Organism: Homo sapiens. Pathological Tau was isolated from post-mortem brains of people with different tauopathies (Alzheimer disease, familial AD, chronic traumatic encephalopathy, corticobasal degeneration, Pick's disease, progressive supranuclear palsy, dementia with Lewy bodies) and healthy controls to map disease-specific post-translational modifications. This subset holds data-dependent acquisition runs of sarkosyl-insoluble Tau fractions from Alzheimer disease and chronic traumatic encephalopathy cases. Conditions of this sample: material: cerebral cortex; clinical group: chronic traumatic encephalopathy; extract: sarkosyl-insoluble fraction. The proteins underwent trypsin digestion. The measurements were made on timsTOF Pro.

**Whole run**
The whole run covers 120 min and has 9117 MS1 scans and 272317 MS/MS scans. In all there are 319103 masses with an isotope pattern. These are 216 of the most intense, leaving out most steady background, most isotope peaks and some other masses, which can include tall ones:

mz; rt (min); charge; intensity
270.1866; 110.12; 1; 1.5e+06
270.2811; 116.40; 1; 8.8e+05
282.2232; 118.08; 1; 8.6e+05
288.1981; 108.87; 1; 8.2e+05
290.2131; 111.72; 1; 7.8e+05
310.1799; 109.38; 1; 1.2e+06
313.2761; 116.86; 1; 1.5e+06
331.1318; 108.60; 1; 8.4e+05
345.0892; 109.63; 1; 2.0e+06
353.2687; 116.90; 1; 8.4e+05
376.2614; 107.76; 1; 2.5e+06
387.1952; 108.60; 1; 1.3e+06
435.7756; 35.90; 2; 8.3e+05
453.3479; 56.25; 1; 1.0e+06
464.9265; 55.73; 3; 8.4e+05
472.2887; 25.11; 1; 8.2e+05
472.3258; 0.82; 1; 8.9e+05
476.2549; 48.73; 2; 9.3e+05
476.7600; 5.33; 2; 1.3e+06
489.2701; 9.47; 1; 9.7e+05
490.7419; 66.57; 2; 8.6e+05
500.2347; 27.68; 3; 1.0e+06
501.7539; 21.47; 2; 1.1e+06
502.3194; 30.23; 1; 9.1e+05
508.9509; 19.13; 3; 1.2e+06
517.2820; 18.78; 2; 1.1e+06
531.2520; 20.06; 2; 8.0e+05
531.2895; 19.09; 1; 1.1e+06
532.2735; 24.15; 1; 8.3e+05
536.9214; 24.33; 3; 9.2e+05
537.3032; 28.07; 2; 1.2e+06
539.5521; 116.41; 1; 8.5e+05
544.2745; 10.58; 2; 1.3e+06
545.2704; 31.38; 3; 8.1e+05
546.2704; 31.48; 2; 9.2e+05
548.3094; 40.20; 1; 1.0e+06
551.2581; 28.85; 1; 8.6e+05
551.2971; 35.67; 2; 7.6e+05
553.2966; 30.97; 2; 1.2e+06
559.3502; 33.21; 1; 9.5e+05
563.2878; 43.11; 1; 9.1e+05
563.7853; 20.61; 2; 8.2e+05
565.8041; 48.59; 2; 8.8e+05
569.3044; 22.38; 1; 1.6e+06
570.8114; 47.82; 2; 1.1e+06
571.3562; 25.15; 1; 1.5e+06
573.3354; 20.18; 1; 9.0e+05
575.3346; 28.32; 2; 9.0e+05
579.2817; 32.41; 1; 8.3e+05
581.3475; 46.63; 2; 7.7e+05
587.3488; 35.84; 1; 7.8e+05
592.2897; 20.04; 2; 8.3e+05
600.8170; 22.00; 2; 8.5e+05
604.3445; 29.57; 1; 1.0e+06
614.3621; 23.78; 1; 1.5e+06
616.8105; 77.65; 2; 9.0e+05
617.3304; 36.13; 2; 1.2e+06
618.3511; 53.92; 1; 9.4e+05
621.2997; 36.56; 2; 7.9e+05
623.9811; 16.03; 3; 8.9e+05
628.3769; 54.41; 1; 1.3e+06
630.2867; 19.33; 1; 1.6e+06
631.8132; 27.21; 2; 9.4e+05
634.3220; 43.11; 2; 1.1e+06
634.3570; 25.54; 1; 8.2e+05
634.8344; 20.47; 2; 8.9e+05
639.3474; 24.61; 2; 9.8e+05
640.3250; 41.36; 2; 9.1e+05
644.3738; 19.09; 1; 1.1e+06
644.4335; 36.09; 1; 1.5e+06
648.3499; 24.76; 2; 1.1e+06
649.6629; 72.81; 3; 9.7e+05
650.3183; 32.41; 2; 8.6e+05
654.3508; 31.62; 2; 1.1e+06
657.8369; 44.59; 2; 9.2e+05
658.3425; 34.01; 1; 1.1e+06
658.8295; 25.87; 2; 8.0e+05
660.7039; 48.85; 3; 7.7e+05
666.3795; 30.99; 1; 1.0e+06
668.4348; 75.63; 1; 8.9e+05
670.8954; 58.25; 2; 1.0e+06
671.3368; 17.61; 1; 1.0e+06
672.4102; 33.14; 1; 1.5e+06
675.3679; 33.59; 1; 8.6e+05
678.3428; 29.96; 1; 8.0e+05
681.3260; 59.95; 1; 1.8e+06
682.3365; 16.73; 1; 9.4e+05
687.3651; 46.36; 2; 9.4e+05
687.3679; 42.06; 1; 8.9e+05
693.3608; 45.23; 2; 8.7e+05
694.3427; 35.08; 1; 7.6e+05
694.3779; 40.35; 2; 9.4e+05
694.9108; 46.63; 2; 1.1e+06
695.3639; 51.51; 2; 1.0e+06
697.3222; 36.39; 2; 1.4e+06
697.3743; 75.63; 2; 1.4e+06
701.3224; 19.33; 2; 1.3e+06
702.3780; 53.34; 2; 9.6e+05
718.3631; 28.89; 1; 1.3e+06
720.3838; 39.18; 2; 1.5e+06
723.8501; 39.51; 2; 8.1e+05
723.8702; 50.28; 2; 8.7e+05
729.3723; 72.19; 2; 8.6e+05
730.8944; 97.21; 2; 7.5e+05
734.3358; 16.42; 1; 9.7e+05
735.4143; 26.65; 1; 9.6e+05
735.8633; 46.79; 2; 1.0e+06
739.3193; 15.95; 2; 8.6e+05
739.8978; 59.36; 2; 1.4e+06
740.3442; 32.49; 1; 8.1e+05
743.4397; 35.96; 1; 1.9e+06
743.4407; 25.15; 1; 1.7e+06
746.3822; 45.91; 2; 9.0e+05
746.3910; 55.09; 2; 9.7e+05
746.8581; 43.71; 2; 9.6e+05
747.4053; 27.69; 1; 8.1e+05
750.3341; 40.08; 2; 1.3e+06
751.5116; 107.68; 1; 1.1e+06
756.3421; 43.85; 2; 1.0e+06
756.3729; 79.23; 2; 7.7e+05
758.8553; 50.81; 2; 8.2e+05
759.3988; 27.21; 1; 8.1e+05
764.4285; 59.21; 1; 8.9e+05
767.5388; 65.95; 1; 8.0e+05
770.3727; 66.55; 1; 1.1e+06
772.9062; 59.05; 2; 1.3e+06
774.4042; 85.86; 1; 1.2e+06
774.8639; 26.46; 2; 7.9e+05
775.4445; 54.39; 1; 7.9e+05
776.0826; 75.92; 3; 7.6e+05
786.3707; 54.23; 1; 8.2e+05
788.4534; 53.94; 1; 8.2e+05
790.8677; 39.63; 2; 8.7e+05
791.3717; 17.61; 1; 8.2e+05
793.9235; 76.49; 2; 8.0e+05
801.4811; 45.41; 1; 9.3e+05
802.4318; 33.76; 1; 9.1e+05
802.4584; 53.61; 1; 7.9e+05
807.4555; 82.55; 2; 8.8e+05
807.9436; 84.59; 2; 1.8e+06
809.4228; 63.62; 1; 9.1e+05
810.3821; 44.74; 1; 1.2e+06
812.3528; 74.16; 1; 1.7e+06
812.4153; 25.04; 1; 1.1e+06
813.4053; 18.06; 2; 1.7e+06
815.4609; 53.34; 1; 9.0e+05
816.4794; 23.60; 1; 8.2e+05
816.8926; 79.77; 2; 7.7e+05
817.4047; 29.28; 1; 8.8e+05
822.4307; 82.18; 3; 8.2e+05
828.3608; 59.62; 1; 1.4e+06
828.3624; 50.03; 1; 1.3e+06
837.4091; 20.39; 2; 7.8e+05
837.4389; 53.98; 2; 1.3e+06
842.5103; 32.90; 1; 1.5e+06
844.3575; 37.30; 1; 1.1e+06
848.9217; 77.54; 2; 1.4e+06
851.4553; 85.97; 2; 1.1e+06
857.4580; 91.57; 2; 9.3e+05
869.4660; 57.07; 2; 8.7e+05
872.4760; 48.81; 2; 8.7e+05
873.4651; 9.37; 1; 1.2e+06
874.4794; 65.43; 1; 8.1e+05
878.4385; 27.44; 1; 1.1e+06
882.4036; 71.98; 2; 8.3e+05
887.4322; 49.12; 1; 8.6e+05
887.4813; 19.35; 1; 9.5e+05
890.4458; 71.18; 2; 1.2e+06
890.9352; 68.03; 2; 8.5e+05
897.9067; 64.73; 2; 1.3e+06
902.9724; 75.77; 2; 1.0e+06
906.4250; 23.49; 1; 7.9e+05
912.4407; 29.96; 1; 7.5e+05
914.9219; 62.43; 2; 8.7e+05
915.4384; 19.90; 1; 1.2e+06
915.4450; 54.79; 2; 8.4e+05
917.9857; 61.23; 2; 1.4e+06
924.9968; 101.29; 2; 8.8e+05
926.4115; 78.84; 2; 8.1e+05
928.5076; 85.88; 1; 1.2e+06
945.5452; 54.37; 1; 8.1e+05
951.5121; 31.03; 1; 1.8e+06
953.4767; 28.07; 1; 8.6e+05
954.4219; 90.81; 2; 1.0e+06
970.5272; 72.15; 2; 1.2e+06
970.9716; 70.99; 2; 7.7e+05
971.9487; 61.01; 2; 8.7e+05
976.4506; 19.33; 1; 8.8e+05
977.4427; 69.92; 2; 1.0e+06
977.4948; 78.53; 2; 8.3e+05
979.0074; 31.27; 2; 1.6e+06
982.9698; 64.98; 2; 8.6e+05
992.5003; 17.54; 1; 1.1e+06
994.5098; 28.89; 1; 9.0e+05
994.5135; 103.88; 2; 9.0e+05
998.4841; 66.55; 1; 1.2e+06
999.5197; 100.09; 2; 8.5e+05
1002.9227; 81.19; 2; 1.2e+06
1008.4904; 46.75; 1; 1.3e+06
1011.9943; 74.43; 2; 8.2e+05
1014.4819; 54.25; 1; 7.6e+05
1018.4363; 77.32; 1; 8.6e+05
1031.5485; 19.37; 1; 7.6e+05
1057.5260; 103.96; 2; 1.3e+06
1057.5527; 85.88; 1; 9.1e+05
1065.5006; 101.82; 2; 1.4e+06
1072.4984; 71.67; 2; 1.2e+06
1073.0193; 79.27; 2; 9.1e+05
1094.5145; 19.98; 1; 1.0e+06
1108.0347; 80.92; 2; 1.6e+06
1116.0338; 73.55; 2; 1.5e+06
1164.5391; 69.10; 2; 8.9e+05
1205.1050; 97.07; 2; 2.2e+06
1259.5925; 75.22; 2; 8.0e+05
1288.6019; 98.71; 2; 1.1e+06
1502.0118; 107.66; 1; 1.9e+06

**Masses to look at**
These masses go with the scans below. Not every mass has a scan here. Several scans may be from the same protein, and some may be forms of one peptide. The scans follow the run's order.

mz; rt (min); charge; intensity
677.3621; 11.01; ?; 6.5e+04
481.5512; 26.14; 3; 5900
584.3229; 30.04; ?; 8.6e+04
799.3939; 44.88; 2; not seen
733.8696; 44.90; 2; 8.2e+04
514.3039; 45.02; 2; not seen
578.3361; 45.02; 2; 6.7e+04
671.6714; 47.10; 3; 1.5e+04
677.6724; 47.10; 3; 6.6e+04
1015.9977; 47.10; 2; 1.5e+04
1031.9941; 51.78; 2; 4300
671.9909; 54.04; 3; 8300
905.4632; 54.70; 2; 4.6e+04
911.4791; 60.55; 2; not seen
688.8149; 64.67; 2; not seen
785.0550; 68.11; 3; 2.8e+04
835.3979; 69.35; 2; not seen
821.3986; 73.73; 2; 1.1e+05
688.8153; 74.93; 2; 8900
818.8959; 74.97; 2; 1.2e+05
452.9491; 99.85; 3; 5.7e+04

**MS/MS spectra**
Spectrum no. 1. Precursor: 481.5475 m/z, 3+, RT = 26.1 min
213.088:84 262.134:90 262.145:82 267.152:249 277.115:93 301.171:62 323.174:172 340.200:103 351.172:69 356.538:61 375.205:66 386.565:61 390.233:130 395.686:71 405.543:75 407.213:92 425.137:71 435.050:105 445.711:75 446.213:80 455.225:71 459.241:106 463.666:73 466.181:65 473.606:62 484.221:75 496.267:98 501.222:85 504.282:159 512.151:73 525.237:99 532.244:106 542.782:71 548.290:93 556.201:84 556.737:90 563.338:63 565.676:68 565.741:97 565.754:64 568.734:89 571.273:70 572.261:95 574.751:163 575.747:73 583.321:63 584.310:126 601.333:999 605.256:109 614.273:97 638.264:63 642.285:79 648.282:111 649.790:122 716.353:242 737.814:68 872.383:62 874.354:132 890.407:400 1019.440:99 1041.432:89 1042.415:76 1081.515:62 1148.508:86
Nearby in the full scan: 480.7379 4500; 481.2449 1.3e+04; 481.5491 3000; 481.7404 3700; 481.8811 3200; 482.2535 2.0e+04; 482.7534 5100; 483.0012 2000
Top candidate: FFEEC(pam)DPNKDK (0.99)
Protein: SPARC-like protein 1 (SPARCL1, Q14515)
Annotation:
ion	m/z
DP internal	213.088
y2	262.145
a2	267.152
y5++	301.171
PNK internal	340.200
y3	390.233
y7++	445.711
y7++ isotope	446.213
DPNK internal	455.225
y8-H2O++	501.222
y4	504.282
y9-H2O++	565.741
y9++	574.751
y5-H2O	583.321
y5-NH3	584.310
y5	601.333
y10++	648.282
y6	716.353
y7-H2O	872.383
y7	890.407
y8	1019.440
y9	1148.508

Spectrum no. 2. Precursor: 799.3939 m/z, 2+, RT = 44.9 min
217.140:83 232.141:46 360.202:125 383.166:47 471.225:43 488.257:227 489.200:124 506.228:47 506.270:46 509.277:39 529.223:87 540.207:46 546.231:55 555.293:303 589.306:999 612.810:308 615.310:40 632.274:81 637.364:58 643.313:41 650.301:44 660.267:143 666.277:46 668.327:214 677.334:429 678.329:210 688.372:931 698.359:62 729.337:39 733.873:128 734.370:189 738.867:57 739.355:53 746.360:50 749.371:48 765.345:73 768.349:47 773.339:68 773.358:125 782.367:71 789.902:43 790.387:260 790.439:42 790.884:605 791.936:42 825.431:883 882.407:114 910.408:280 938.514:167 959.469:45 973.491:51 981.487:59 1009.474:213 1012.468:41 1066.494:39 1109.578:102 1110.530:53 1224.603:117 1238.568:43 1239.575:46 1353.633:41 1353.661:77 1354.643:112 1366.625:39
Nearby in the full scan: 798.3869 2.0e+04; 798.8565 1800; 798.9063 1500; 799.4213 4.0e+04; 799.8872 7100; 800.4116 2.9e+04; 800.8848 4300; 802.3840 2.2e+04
Top candidate: MLEDGNLHVTQGAGR (0.99)
Protein: Dihydropyrimidinase-related protein 3 (DPYSL3, Q14195)
Annotation:
ion	m/z
a2	217.140
y2	232.141
y4	360.202
y5-NH3	471.225
y5	488.257
b4	489.200
b5	546.231
y11++	555.293
y6	589.306
y12++	612.810
a6	632.274
b6	660.267
y13-H2O++	668.327
y13++	677.334
y7	688.372
y14++	733.873
y14++ isotope	734.370
b7	773.358
precursor-H2O++	790.387
precursor-NH3++	790.884
y8	825.431
b8	910.408
y9	938.514
a9	981.487
b9	1009.474
y11	1109.578
b10	1110.530
y12	1224.603
b11	1238.568
b11 isotope	1239.575
y13	1353.661
b13	1366.625

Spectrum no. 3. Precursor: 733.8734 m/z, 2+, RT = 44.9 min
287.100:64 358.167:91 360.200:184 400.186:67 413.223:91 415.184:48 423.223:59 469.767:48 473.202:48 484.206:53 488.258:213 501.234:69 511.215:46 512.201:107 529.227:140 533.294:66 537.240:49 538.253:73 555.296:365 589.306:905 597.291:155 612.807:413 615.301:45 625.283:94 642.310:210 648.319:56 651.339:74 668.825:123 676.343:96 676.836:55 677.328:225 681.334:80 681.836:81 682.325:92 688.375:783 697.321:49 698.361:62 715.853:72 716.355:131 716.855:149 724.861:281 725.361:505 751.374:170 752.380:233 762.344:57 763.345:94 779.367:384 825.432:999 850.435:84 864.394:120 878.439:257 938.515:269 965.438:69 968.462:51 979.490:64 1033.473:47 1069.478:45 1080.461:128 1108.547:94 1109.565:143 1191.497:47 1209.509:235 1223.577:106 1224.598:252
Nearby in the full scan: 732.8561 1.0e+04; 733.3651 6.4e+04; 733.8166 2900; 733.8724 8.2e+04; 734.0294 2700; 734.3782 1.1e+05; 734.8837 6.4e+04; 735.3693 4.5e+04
Relative to scan 2, this peptide measures about 131.04 Da lighter. The peaks in common include scan 2's y7, y8, y9, y11, y11++, y12, y12++ and y13++. Moved by the same mass: scan 2's b4 to 358.167 (b3 here), b5 to 415.184 (b4 here), b6 to 529.227 (b5 here), b7 to 642.310 (b6 here), b8 to 779.367 (b7 here).
Top candidate: LEDGNLHVTQGAGR (0.99)
Protein: Dihydropyrimidinase-related protein 3 (DPYSL3, Q14195)
Annotation:
ion	m/z
DGN internal	287.100
b3	358.167
y4	360.200
DGNL internal	400.186
y8++	413.223
b4	415.184
y9++	469.767
y5	488.258
a5	501.234
b5-H2O	511.215
b5-NH3	512.201
b5	529.227
y11++	555.296
y6	589.306
y12++	612.807
b6-NH3	625.283
b6	642.310
y13-NH3++	668.825
y13++	677.328
y7	688.375
precursor-H2O++	724.861
precursor-NH3++	725.361
a7	751.374
b7-NH3	762.344
b7	779.367
y8	825.432
b8	878.439
y9	938.515
b9	979.490
y11	1109.565
y12	1224.598

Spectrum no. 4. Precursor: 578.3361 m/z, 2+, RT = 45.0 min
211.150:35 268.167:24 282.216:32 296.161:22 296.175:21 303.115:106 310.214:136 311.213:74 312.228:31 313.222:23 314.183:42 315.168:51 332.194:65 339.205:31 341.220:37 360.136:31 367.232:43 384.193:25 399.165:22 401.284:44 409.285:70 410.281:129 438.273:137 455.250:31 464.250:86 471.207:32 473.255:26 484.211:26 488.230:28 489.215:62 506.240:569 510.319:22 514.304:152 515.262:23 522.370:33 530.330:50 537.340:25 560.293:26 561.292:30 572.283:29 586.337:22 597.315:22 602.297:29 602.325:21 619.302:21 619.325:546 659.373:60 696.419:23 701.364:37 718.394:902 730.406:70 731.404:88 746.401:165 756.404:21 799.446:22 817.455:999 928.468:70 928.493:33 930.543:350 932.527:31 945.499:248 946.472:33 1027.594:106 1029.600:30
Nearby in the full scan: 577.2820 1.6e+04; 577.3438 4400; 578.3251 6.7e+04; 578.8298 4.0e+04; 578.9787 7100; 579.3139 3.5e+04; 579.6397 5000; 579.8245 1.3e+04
Top candidate: GAPLVVIC(pam)QGK (0.99)
Protein: Dihydropyrimidinase-related protein 3 (DPYSL3, Q14195)
Annotation:
ion	m/z
C(pam)Q internal	303.115
PLV internal	310.214
LVV internal	312.228
y3-H2O	314.183
y3-NH3	315.168
y3	332.194
b4	339.205
C(pam)QG internal	360.136
PLVV internal	409.285
b5	438.273
y4-H2O	488.230
y4-NH3	489.215
y4	506.240
y9++	514.304
VIC(pam)Q internal	515.262
b6	537.340
y5-NH3	602.297
y5	619.325
y6-NH3	701.364
y6	718.394
y7	817.455
y8	930.543
y9	1027.594

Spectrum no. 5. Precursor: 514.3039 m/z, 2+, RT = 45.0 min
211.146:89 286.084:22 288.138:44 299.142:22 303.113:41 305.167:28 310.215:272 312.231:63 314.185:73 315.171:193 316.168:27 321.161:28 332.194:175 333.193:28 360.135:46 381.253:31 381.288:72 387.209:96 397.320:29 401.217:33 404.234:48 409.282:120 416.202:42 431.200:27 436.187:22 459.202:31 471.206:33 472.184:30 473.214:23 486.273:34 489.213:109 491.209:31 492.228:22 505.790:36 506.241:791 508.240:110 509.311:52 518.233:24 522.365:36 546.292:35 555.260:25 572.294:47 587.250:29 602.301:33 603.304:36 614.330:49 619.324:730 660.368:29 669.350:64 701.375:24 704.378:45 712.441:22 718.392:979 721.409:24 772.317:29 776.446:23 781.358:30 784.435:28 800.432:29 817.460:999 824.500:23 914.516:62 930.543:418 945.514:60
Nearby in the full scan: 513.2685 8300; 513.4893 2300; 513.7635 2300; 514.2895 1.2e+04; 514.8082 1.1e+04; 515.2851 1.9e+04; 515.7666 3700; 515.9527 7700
Compared with scan 4, this peptide measures about 128.06 Da lighter. Shared peaks include scan 4's y3, y4, y5, y6, y7 and y8. Moved by the same mass: that scan's b4 to 211.146 (b2 here), b5 to 310.215 (b3 here), b6 to 409.282 (b4 here).
Top candidate: PLVVIC(pam)QGK (0.99)
Protein: Dihydropyrimidinase-related protein 3 (DPYSL3, Q14195)
Annotation:
ion	m/z
b2	211.146
IC(pam) internal	288.138
C(pam)Q internal	303.113
b3	310.215
LVV internal	312.231
y3-H2O	314.185
y3-NH3	315.171
y3	332.194
C(pam)QG internal	360.135
a4	381.288
VIC(pam) internal	387.209
b4	409.282
VVIC(pam) internal	486.273
y4-NH3	489.213
precursor-NH3++	505.790
y4	506.241
b5	522.365
y5-NH3	602.301
y5	619.324
y6-NH3	701.375
y6	718.392
y7-NH3	800.432
y7	817.460
y8	930.543

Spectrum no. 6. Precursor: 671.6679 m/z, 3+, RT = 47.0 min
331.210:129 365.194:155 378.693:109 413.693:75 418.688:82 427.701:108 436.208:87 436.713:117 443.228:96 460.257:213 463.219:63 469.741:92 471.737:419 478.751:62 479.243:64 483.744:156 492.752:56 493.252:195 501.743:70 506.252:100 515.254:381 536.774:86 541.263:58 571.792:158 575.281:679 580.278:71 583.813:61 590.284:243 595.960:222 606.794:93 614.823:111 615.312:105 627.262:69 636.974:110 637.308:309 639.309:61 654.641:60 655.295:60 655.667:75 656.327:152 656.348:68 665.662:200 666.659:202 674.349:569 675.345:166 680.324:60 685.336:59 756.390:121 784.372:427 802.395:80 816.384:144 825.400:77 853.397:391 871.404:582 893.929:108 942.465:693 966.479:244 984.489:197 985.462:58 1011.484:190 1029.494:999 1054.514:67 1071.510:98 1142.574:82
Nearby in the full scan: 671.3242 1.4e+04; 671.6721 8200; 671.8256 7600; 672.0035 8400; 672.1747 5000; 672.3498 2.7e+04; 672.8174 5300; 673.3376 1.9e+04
Top candidate: NLHQSGFSLSGT(-h2o)QVDEGVR (0.85)
Protein: Dihydropyrimidinase-related protein 3 (DPYSL3, Q14195)
Annotation:
ion	m/z
y3	331.210
b3	365.194
b8-NH3++	427.701
b8++	436.208
y8++	443.228
y4	460.257
y9-NH3++	463.219
y9++	471.737
b9-H2O++	483.744
b9++	492.752
b4	493.252
y10-H2O++	506.252
y10++	515.254
y11++	571.792
y5	575.281
b5	580.278
y17+++	595.960
y12-NH3++	606.794
y12++	615.312
b6	637.308
y6-H2O	656.327
precursor-H2O+++	665.662
y6	674.349
y13-NH3++	680.324
b7	784.372
y7	802.395
y16-NH3++	816.384
b8-H2O	853.397
b8	871.404
y9	942.465
b9-H2O	966.479
b9	984.489
y10-H2O	1011.484
y10	1029.494
b10-NH3	1054.514
b10	1071.510
y11	1142.574

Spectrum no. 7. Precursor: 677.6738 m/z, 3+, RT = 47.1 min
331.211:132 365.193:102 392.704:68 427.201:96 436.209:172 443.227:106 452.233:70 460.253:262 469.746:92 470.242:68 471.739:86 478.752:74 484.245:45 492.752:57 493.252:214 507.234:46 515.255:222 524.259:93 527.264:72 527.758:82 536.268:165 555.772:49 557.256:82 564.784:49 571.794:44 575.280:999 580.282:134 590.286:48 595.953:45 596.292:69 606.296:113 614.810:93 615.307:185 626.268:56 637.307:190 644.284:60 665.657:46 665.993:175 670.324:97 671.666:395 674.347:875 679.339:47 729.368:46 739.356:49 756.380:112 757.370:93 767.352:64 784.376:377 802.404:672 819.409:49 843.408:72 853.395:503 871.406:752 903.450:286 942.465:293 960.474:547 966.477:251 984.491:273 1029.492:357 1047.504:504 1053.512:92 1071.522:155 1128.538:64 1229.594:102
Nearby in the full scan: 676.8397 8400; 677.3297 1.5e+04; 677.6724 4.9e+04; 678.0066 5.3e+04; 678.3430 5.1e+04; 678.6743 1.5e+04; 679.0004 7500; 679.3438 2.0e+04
Against scan 6, the neutral mass is about 18.02 Da heavier. The peaks in common include scan 6's b9, b9++, b10, y3, y4, y5, y6 and y7. Moved by the same mass, divided by the ion's charge: that scan's y8++ to 452.233, y9 to 960.474, y10 to 1047.504, y10++ to 524.259.
Top candidate: NLHQSGFSLSGTQVDEGVR (0.99)
Protein: Dihydropyrimidinase-related protein 3 (DPYSL3, Q14195)
Annotation:
ion	m/z
y3	331.211
b3	365.193
y7-H2O++	392.704
b8-H2O++	427.201
b8++	436.209
y4-NH3	443.227
y8++	452.233
y4	460.253
y9-H2O++	471.739
b9++	492.752
b4	493.252
y10-H2O++	515.255
y10++	524.259
b10-H2O++	527.264
b10-NH3++	527.758
b10++	536.268
b11-H2O++	555.772
b11++	564.784
y11-H2O++	571.794
y5	575.280
b5	580.282
b12-H2O++	606.296
b12++	615.307
b6	637.307
b13-H2O++	670.324
precursor-H2O+++	671.666
y6	674.347
b13++	679.339
a7	756.380
b7-NH3	767.352
b7	784.376
y7	802.404
a8	843.408
b8-H2O	853.395
b8	871.406
y8	903.450
y9-H2O	942.465
y9	960.474
b9-H2O	966.477
b9	984.491
y10-H2O	1029.492
y10	1047.504
b10-H2O	1053.512
b10	1071.522
b11	1128.538
b12	1229.594

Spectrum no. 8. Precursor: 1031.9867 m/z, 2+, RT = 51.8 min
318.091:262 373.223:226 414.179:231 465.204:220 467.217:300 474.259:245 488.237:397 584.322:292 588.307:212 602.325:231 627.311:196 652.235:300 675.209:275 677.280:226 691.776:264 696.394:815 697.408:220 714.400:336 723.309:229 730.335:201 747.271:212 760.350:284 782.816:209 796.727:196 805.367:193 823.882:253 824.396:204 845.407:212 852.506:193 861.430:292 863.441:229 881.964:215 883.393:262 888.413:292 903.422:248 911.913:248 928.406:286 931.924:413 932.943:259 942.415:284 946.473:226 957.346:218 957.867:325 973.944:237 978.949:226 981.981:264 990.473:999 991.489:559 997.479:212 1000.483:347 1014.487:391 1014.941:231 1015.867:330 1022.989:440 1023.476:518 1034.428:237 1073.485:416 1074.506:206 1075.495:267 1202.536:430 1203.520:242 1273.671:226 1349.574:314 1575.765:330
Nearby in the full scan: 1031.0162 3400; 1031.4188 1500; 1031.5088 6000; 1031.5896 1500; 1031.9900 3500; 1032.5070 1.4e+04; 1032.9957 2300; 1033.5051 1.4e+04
Top candidate: TVSEALLM(ox)EPTDDGNTTPR (0.99)
Protein: SPARC-like protein 1 (SPARCL1, Q14515)
Annotation:
ion	m/z
y3	373.223
y4	474.259
b5	488.237
y5	588.307
y6-H2O	627.311
b7-H2O	696.394
b7	714.400
y13-NH3++	723.309
y7	760.350
y15++	823.882
b8	861.430
y16++	888.413
y17++	931.924
b9	990.473
precursor-H2O++	1022.989
precursor-NH3++	1023.476
y10	1073.485
y11	1202.536
y12	1349.574

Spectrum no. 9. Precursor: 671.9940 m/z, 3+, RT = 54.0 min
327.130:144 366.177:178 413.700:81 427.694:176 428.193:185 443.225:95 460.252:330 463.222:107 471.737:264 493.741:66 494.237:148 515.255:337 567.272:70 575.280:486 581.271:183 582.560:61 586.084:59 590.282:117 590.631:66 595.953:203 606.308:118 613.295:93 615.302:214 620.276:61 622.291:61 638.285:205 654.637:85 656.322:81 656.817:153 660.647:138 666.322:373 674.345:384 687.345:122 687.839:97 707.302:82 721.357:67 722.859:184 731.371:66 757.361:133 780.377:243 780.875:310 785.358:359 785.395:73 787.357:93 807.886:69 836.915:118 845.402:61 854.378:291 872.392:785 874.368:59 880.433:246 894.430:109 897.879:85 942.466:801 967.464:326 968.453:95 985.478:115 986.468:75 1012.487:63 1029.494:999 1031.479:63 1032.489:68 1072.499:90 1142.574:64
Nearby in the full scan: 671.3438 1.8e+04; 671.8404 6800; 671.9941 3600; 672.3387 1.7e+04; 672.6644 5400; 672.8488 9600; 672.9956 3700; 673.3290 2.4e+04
Top candidate: N(-nh3)LHQSGFSLSGTQVDEGVR (0.25) / NLHQ(-nh3)SGFSLSGTQVDEGVR (0.15)
Same sequence; the site is what is uncertain.
Protein: Dihydropyrimidinase-related protein 3 (DPYSL3, Q14195), if the peptide is right
Annotation (top candidate):
ion	m/z
b8++	427.694
b8++ isotope	428.193
y4-NH3	443.225
y4	460.252
y9-H2O++	471.737
y10-H2O++	515.255
y5	575.280
b6	620.276
precursor-NH3+++	666.322
y6	674.345
b8	854.378
y9-H2O	942.466
b9	967.464
y10-H2O	1029.494
y11-H2O	1142.574

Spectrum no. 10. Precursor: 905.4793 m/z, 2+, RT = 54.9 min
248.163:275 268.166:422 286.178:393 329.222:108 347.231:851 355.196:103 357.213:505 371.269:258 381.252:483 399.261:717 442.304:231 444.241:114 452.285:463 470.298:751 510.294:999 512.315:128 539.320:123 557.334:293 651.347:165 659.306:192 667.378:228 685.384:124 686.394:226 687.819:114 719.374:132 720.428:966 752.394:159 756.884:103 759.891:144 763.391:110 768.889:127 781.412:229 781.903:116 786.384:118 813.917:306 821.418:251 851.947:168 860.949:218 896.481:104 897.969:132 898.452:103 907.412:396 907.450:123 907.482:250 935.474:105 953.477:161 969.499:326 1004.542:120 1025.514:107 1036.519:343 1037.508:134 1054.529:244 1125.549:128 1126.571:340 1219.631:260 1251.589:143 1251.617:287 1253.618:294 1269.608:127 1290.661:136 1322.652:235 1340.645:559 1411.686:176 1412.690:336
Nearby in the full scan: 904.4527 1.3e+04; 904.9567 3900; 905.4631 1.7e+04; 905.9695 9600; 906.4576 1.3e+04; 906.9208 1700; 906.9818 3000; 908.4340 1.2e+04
Top candidate: no peptide assigned

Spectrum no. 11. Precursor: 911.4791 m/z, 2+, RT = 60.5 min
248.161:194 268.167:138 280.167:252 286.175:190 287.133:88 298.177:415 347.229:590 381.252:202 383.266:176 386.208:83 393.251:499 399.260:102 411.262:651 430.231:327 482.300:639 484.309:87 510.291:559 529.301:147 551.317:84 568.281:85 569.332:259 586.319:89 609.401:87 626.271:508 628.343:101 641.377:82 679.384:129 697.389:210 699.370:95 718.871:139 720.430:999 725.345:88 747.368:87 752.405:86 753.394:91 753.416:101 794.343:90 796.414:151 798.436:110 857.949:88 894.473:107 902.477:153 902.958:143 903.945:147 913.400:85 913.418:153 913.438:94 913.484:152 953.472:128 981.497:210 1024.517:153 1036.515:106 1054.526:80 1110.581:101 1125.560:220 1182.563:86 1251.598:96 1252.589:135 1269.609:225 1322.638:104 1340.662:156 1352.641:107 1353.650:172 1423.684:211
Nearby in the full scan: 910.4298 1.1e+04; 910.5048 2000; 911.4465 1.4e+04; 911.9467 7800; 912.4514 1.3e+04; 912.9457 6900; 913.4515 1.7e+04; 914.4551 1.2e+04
Top candidate: AITIAS(fo)QTNC(pam)PLYVTK (0.60) / AITIASQT(fo)NC(pam)PLYVTK (0.25)
Same sequence; the site is what is uncertain.
Protein: Dihydropyrimidinase-related protein 3 (DPYSL3, Q14195)
Annotation (top candidate):
ion	m/z
y2	248.161
b3-H2O	268.167
b3	286.175
y3	347.229
b4-H2O	381.252
b4	399.260
y4	510.291
y6	720.430
b8-H2O	796.414
y7	894.473
precursor-H2O++	902.477
precursor-NH3++	902.958
y11	1352.641
y11 isotope	1353.650
y12	1423.684

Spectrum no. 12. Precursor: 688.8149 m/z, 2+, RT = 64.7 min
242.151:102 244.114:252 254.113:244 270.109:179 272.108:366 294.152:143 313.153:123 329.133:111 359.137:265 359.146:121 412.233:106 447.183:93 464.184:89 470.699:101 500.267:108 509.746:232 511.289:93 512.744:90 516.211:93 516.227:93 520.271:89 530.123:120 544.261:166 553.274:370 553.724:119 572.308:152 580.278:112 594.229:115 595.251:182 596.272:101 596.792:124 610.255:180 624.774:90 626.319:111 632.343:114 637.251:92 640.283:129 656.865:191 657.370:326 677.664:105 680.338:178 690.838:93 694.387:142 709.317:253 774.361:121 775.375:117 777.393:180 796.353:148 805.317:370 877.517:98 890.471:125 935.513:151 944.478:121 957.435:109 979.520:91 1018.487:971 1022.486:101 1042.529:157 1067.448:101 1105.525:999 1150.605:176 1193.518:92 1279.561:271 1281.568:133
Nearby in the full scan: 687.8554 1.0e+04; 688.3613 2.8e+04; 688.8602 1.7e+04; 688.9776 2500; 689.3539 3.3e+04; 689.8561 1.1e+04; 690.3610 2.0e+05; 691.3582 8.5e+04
Top candidate: PC(pam)SPFSDYVYK (0.99)
Protein: Dihydropyrimidinase-related protein 3 (DPYSL3, Q14195)
Annotation:
ion	m/z
a2	244.114
b2	272.108
b3	359.137
y8++	509.746
y9-H2O++	544.261
y4	572.308
y10++	640.283
PFSDYV internal	709.317
y6	774.361
b7	805.317
y8	1018.487
b9	1067.448
y9	1105.525
y10	1279.561

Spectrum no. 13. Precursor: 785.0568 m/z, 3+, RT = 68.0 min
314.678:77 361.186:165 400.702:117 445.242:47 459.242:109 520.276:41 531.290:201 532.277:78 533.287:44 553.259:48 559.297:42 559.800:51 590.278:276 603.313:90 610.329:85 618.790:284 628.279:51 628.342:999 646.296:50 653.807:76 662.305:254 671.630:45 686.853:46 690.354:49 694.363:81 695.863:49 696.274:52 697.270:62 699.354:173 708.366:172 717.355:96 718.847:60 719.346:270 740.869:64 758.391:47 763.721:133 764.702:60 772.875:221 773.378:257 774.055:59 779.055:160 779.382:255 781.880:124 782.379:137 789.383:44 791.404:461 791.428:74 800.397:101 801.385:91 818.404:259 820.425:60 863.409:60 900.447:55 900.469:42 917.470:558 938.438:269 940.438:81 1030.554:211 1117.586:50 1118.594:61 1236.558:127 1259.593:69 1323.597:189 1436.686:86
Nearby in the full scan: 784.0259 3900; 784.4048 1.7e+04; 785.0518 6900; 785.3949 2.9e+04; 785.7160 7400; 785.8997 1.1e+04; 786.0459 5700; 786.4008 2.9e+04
Top candidate: none found

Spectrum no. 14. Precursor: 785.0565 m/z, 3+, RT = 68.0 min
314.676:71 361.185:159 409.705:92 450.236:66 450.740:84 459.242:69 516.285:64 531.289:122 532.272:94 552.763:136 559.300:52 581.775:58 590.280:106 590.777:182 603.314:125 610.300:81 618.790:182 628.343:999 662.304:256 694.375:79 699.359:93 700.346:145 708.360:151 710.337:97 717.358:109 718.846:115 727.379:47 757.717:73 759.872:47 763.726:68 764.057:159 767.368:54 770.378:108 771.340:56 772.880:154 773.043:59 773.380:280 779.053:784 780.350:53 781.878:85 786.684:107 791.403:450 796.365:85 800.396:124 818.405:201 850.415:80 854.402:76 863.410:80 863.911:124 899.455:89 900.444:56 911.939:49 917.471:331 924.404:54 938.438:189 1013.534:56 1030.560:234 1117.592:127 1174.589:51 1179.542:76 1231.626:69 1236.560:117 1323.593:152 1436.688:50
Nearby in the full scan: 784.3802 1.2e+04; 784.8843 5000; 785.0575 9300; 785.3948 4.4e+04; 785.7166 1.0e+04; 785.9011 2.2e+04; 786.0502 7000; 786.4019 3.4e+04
Top candidate: unassigned

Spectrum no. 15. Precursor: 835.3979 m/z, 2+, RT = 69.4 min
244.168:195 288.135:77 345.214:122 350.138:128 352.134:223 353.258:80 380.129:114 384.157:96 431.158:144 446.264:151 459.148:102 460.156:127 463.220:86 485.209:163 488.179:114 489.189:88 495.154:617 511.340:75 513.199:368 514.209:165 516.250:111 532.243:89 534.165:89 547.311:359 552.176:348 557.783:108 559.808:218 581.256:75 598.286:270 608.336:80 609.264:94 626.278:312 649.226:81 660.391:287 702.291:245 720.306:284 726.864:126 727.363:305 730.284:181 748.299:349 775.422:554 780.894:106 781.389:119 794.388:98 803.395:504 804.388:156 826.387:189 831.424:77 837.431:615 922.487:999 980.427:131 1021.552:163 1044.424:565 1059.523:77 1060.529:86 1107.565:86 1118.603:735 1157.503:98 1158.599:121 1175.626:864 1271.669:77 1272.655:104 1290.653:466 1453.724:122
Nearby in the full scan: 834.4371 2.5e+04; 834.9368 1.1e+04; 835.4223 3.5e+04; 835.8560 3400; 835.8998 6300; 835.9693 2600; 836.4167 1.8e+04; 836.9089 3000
Top candidate: (fo)-GMYDGPVFDLTTTPK (0.85)
Protein: Dihydropyrimidinase-related protein 3 (DPYSL3, Q14195)
Annotation:
ion	m/z
y2	244.168
y3	345.214
a3	352.134
b3	380.129
y4	446.264
b4	495.154
b5-H2O	534.165
y5	547.311
b5	552.176
y10++	559.808
b6	649.226
y6	660.391
a7	720.306
y13++	727.363
b7-H2O	730.284
b7	748.299
y7	775.422
precursor-H2O++	826.387
y8	922.487
y9	1021.552
y10	1118.603
y11-NH3	1158.599
y11	1175.626
y12-H2O	1272.655
y12	1290.653
y13	1453.724

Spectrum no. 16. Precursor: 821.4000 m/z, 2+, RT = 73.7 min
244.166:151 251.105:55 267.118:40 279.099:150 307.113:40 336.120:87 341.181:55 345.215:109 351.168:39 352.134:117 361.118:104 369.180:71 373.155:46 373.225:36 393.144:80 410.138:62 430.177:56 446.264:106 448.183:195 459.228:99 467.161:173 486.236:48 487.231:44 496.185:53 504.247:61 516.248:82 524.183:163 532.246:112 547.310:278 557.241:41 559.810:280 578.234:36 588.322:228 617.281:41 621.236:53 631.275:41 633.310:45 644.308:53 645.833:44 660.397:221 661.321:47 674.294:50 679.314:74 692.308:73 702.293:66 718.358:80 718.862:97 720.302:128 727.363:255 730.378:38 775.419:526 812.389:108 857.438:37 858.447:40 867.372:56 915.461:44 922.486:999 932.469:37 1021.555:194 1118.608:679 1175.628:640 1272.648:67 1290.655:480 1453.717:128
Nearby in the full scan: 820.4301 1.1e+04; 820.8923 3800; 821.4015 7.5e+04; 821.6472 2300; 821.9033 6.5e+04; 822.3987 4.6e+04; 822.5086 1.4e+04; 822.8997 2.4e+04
Compared with scan 15, this peptide measures about 28.00 Da lighter. Recurring here: that scan's y8, y9, y10, y10++, y11, y12, y13 and y13++. Shifted by that mass: that scan's b3 to 352.134, b4 to 467.161, b5 to 524.183, b6 to 621.236, b7 to 720.302.
Top candidate: GMYDGPVFDLTTTPK (0.99)
Protein: Dihydropyrimidinase-related protein 3 (DPYSL3, Q14195)
Annotation:
ion	m/z
y2	244.166
YD-CO internal	251.105
YD internal	279.099
YDG internal	336.120
y3	345.215
b3	352.134
DGPV internal	369.180
MYD internal	410.138
y4	446.264
PVFD internal	459.228
b4	467.161
a5	496.185
b5	524.183
y5	547.310
y10++	559.810
y11++	588.322
b6	621.236
y12++	645.833
y6	660.397
a7	692.308
b7-H2O	702.293
y13-H2O++	718.358
y13-NH3++	718.862
b7	720.302
y13++	727.363
y7	775.419
precursor-H2O++	812.389
b8	867.372
y8	922.486
y9	1021.555
y10	1118.608
y11	1175.628
y12-H2O	1272.648
y12	1290.655
y13	1453.717

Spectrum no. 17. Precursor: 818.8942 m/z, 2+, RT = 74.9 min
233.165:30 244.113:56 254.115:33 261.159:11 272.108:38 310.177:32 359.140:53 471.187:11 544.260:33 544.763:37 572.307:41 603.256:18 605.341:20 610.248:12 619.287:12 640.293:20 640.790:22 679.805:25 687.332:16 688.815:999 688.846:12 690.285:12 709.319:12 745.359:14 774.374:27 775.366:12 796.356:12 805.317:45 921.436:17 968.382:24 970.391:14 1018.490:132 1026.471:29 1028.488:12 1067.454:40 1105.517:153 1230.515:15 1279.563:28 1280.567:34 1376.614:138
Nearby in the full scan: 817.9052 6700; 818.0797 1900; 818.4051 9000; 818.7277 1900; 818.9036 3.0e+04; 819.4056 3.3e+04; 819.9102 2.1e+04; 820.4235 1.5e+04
Compared with scan 12, the neutral mass is about 260.16 Da heavier. Recurring here: scan 12's y4, y6, y8, y9, y10 and y10++. Moved by the same mass: scan 12's b3 to 619.287 (b5 here).
Top candidate: FIPC(pam)SPFSDYVYK (0.99)
Protein: Dihydropyrimidinase-related protein 3 (DPYSL3, Q14195)
Annotation:
ion	m/z
a2	233.165
PC(pam)-CO internal	244.113
b2	261.159
PC(pam) internal	272.108
y2	310.177
PC(pam)S internal	359.140
y9-H2O++	544.260
y9-H2O++ isotope	544.763
y4	572.307
PC(pam)SPF internal	603.256
PFSDY internal	610.248
b5	619.287
y10++	640.293
y10++ isotope	640.790
y11-H2O++	679.805
y5	687.332
y11++	688.815
PFSDYV internal	709.319
y12++	745.359
y6	774.374
y7	921.436
y8	1018.490
y9	1105.517
y10	1279.563
y10 isotope	1280.567
y11	1376.614

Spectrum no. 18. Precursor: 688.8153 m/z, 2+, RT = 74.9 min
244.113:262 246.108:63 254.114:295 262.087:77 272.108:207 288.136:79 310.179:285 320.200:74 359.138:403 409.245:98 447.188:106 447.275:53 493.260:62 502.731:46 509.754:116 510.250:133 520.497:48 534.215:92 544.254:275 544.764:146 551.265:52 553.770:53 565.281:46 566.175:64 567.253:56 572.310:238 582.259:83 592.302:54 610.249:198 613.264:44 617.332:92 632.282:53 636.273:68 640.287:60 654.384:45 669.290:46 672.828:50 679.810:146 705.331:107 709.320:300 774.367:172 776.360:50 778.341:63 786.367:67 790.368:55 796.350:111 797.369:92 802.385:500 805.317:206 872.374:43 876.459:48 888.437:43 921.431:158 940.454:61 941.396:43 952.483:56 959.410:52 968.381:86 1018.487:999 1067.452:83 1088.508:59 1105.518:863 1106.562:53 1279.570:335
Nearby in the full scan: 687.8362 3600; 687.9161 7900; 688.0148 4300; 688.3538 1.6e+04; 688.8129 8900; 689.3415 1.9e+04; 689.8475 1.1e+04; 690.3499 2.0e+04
The same precursor as scan 12, but 10 min later. The peaks in common include scan 12's b9, y4, y6, y8, y8++, y9, y10 and y10++.
Top candidate: PC(pam)SPFSDYVYK (0.99)
Protein: Dihydropyrimidinase-related protein 3 (DPYSL3, Q14195)
Annotation:
ion	m/z
a2	244.113
C(pam)S internal	262.087
b2	272.108
y2	310.179
b3	359.138
y3	409.245
PFSD internal	447.188
y8++	509.754
y9-H2O++	544.254
y4	572.310
PFSDY internal	610.249
y10++	640.287
precursor-H2O++	679.810
PFSDYV internal	709.320
y6	774.367
b7	805.317
y7	921.431
b8	968.381
y8	1018.487
b9	1067.452
y9-NH3	1088.508
y9	1105.518
y10	1279.570

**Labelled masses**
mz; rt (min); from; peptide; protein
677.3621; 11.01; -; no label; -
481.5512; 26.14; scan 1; FFEEC(pam)DPNKDK; SPARCL1
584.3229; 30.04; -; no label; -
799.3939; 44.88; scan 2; MLEDGNLHVTQGAGR; DPYSL3
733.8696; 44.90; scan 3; LEDGNLHVTQGAGR; DPYSL3
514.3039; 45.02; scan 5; PLVVIC(pam)QGK; DPYSL3
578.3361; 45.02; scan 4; GAPLVVIC(pam)QGK; DPYSL3
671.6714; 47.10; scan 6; NLHQSGFSLSGT(-h2o)QVDEGVR; DPYSL3
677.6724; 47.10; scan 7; NLHQSGFSLSGTQVDEGVR; DPYSL3
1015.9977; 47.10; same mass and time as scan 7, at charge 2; NLHQSGFSLSGTQVDEGVR; DPYSL3
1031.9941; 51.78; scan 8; TVSEALLM(ox)EPTDDGNTTPR; SPARCL1
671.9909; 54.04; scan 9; N(-nh3)LHQSGFSLSGTQVDEGVR (only a guess); DPYSL3, if the peptide is right
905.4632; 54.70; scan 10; no label; -
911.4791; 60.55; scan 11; AITIAS(fo)QTNC(pam)PLYVTK (site uncertain); DPYSL3
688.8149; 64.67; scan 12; PC(pam)SPFSDYVYK; DPYSL3
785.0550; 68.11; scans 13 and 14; no label; -
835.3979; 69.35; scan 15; (fo)-GMYDGPVFDLTTTPK; DPYSL3
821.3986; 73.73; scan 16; GMYDGPVFDLTTTPK; DPYSL3
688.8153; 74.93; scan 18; PC(pam)SPFSDYVYK; DPYSL3
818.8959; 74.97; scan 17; FIPC(pam)SPFSDYVYK; DPYSL3
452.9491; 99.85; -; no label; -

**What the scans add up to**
- Scans 1 and 8: 2 peptides of SPARC-like protein 1 (SPARCL1, Q14515). These scans cover residues 315-333 and 630-640 of its 664 residues.
- Scans 2, 3, 4, 5, 6, 7, 11, 12, 15, 16, 17 and 18: 9 peptides of Dihydropyrimidinase-related protein 3 (DPYSL3, Q14195). These scans cover residues 239-254, 441-451, 453-480, 497-511 and 532-550 of its 570 residues. Scan 9 may belong here too.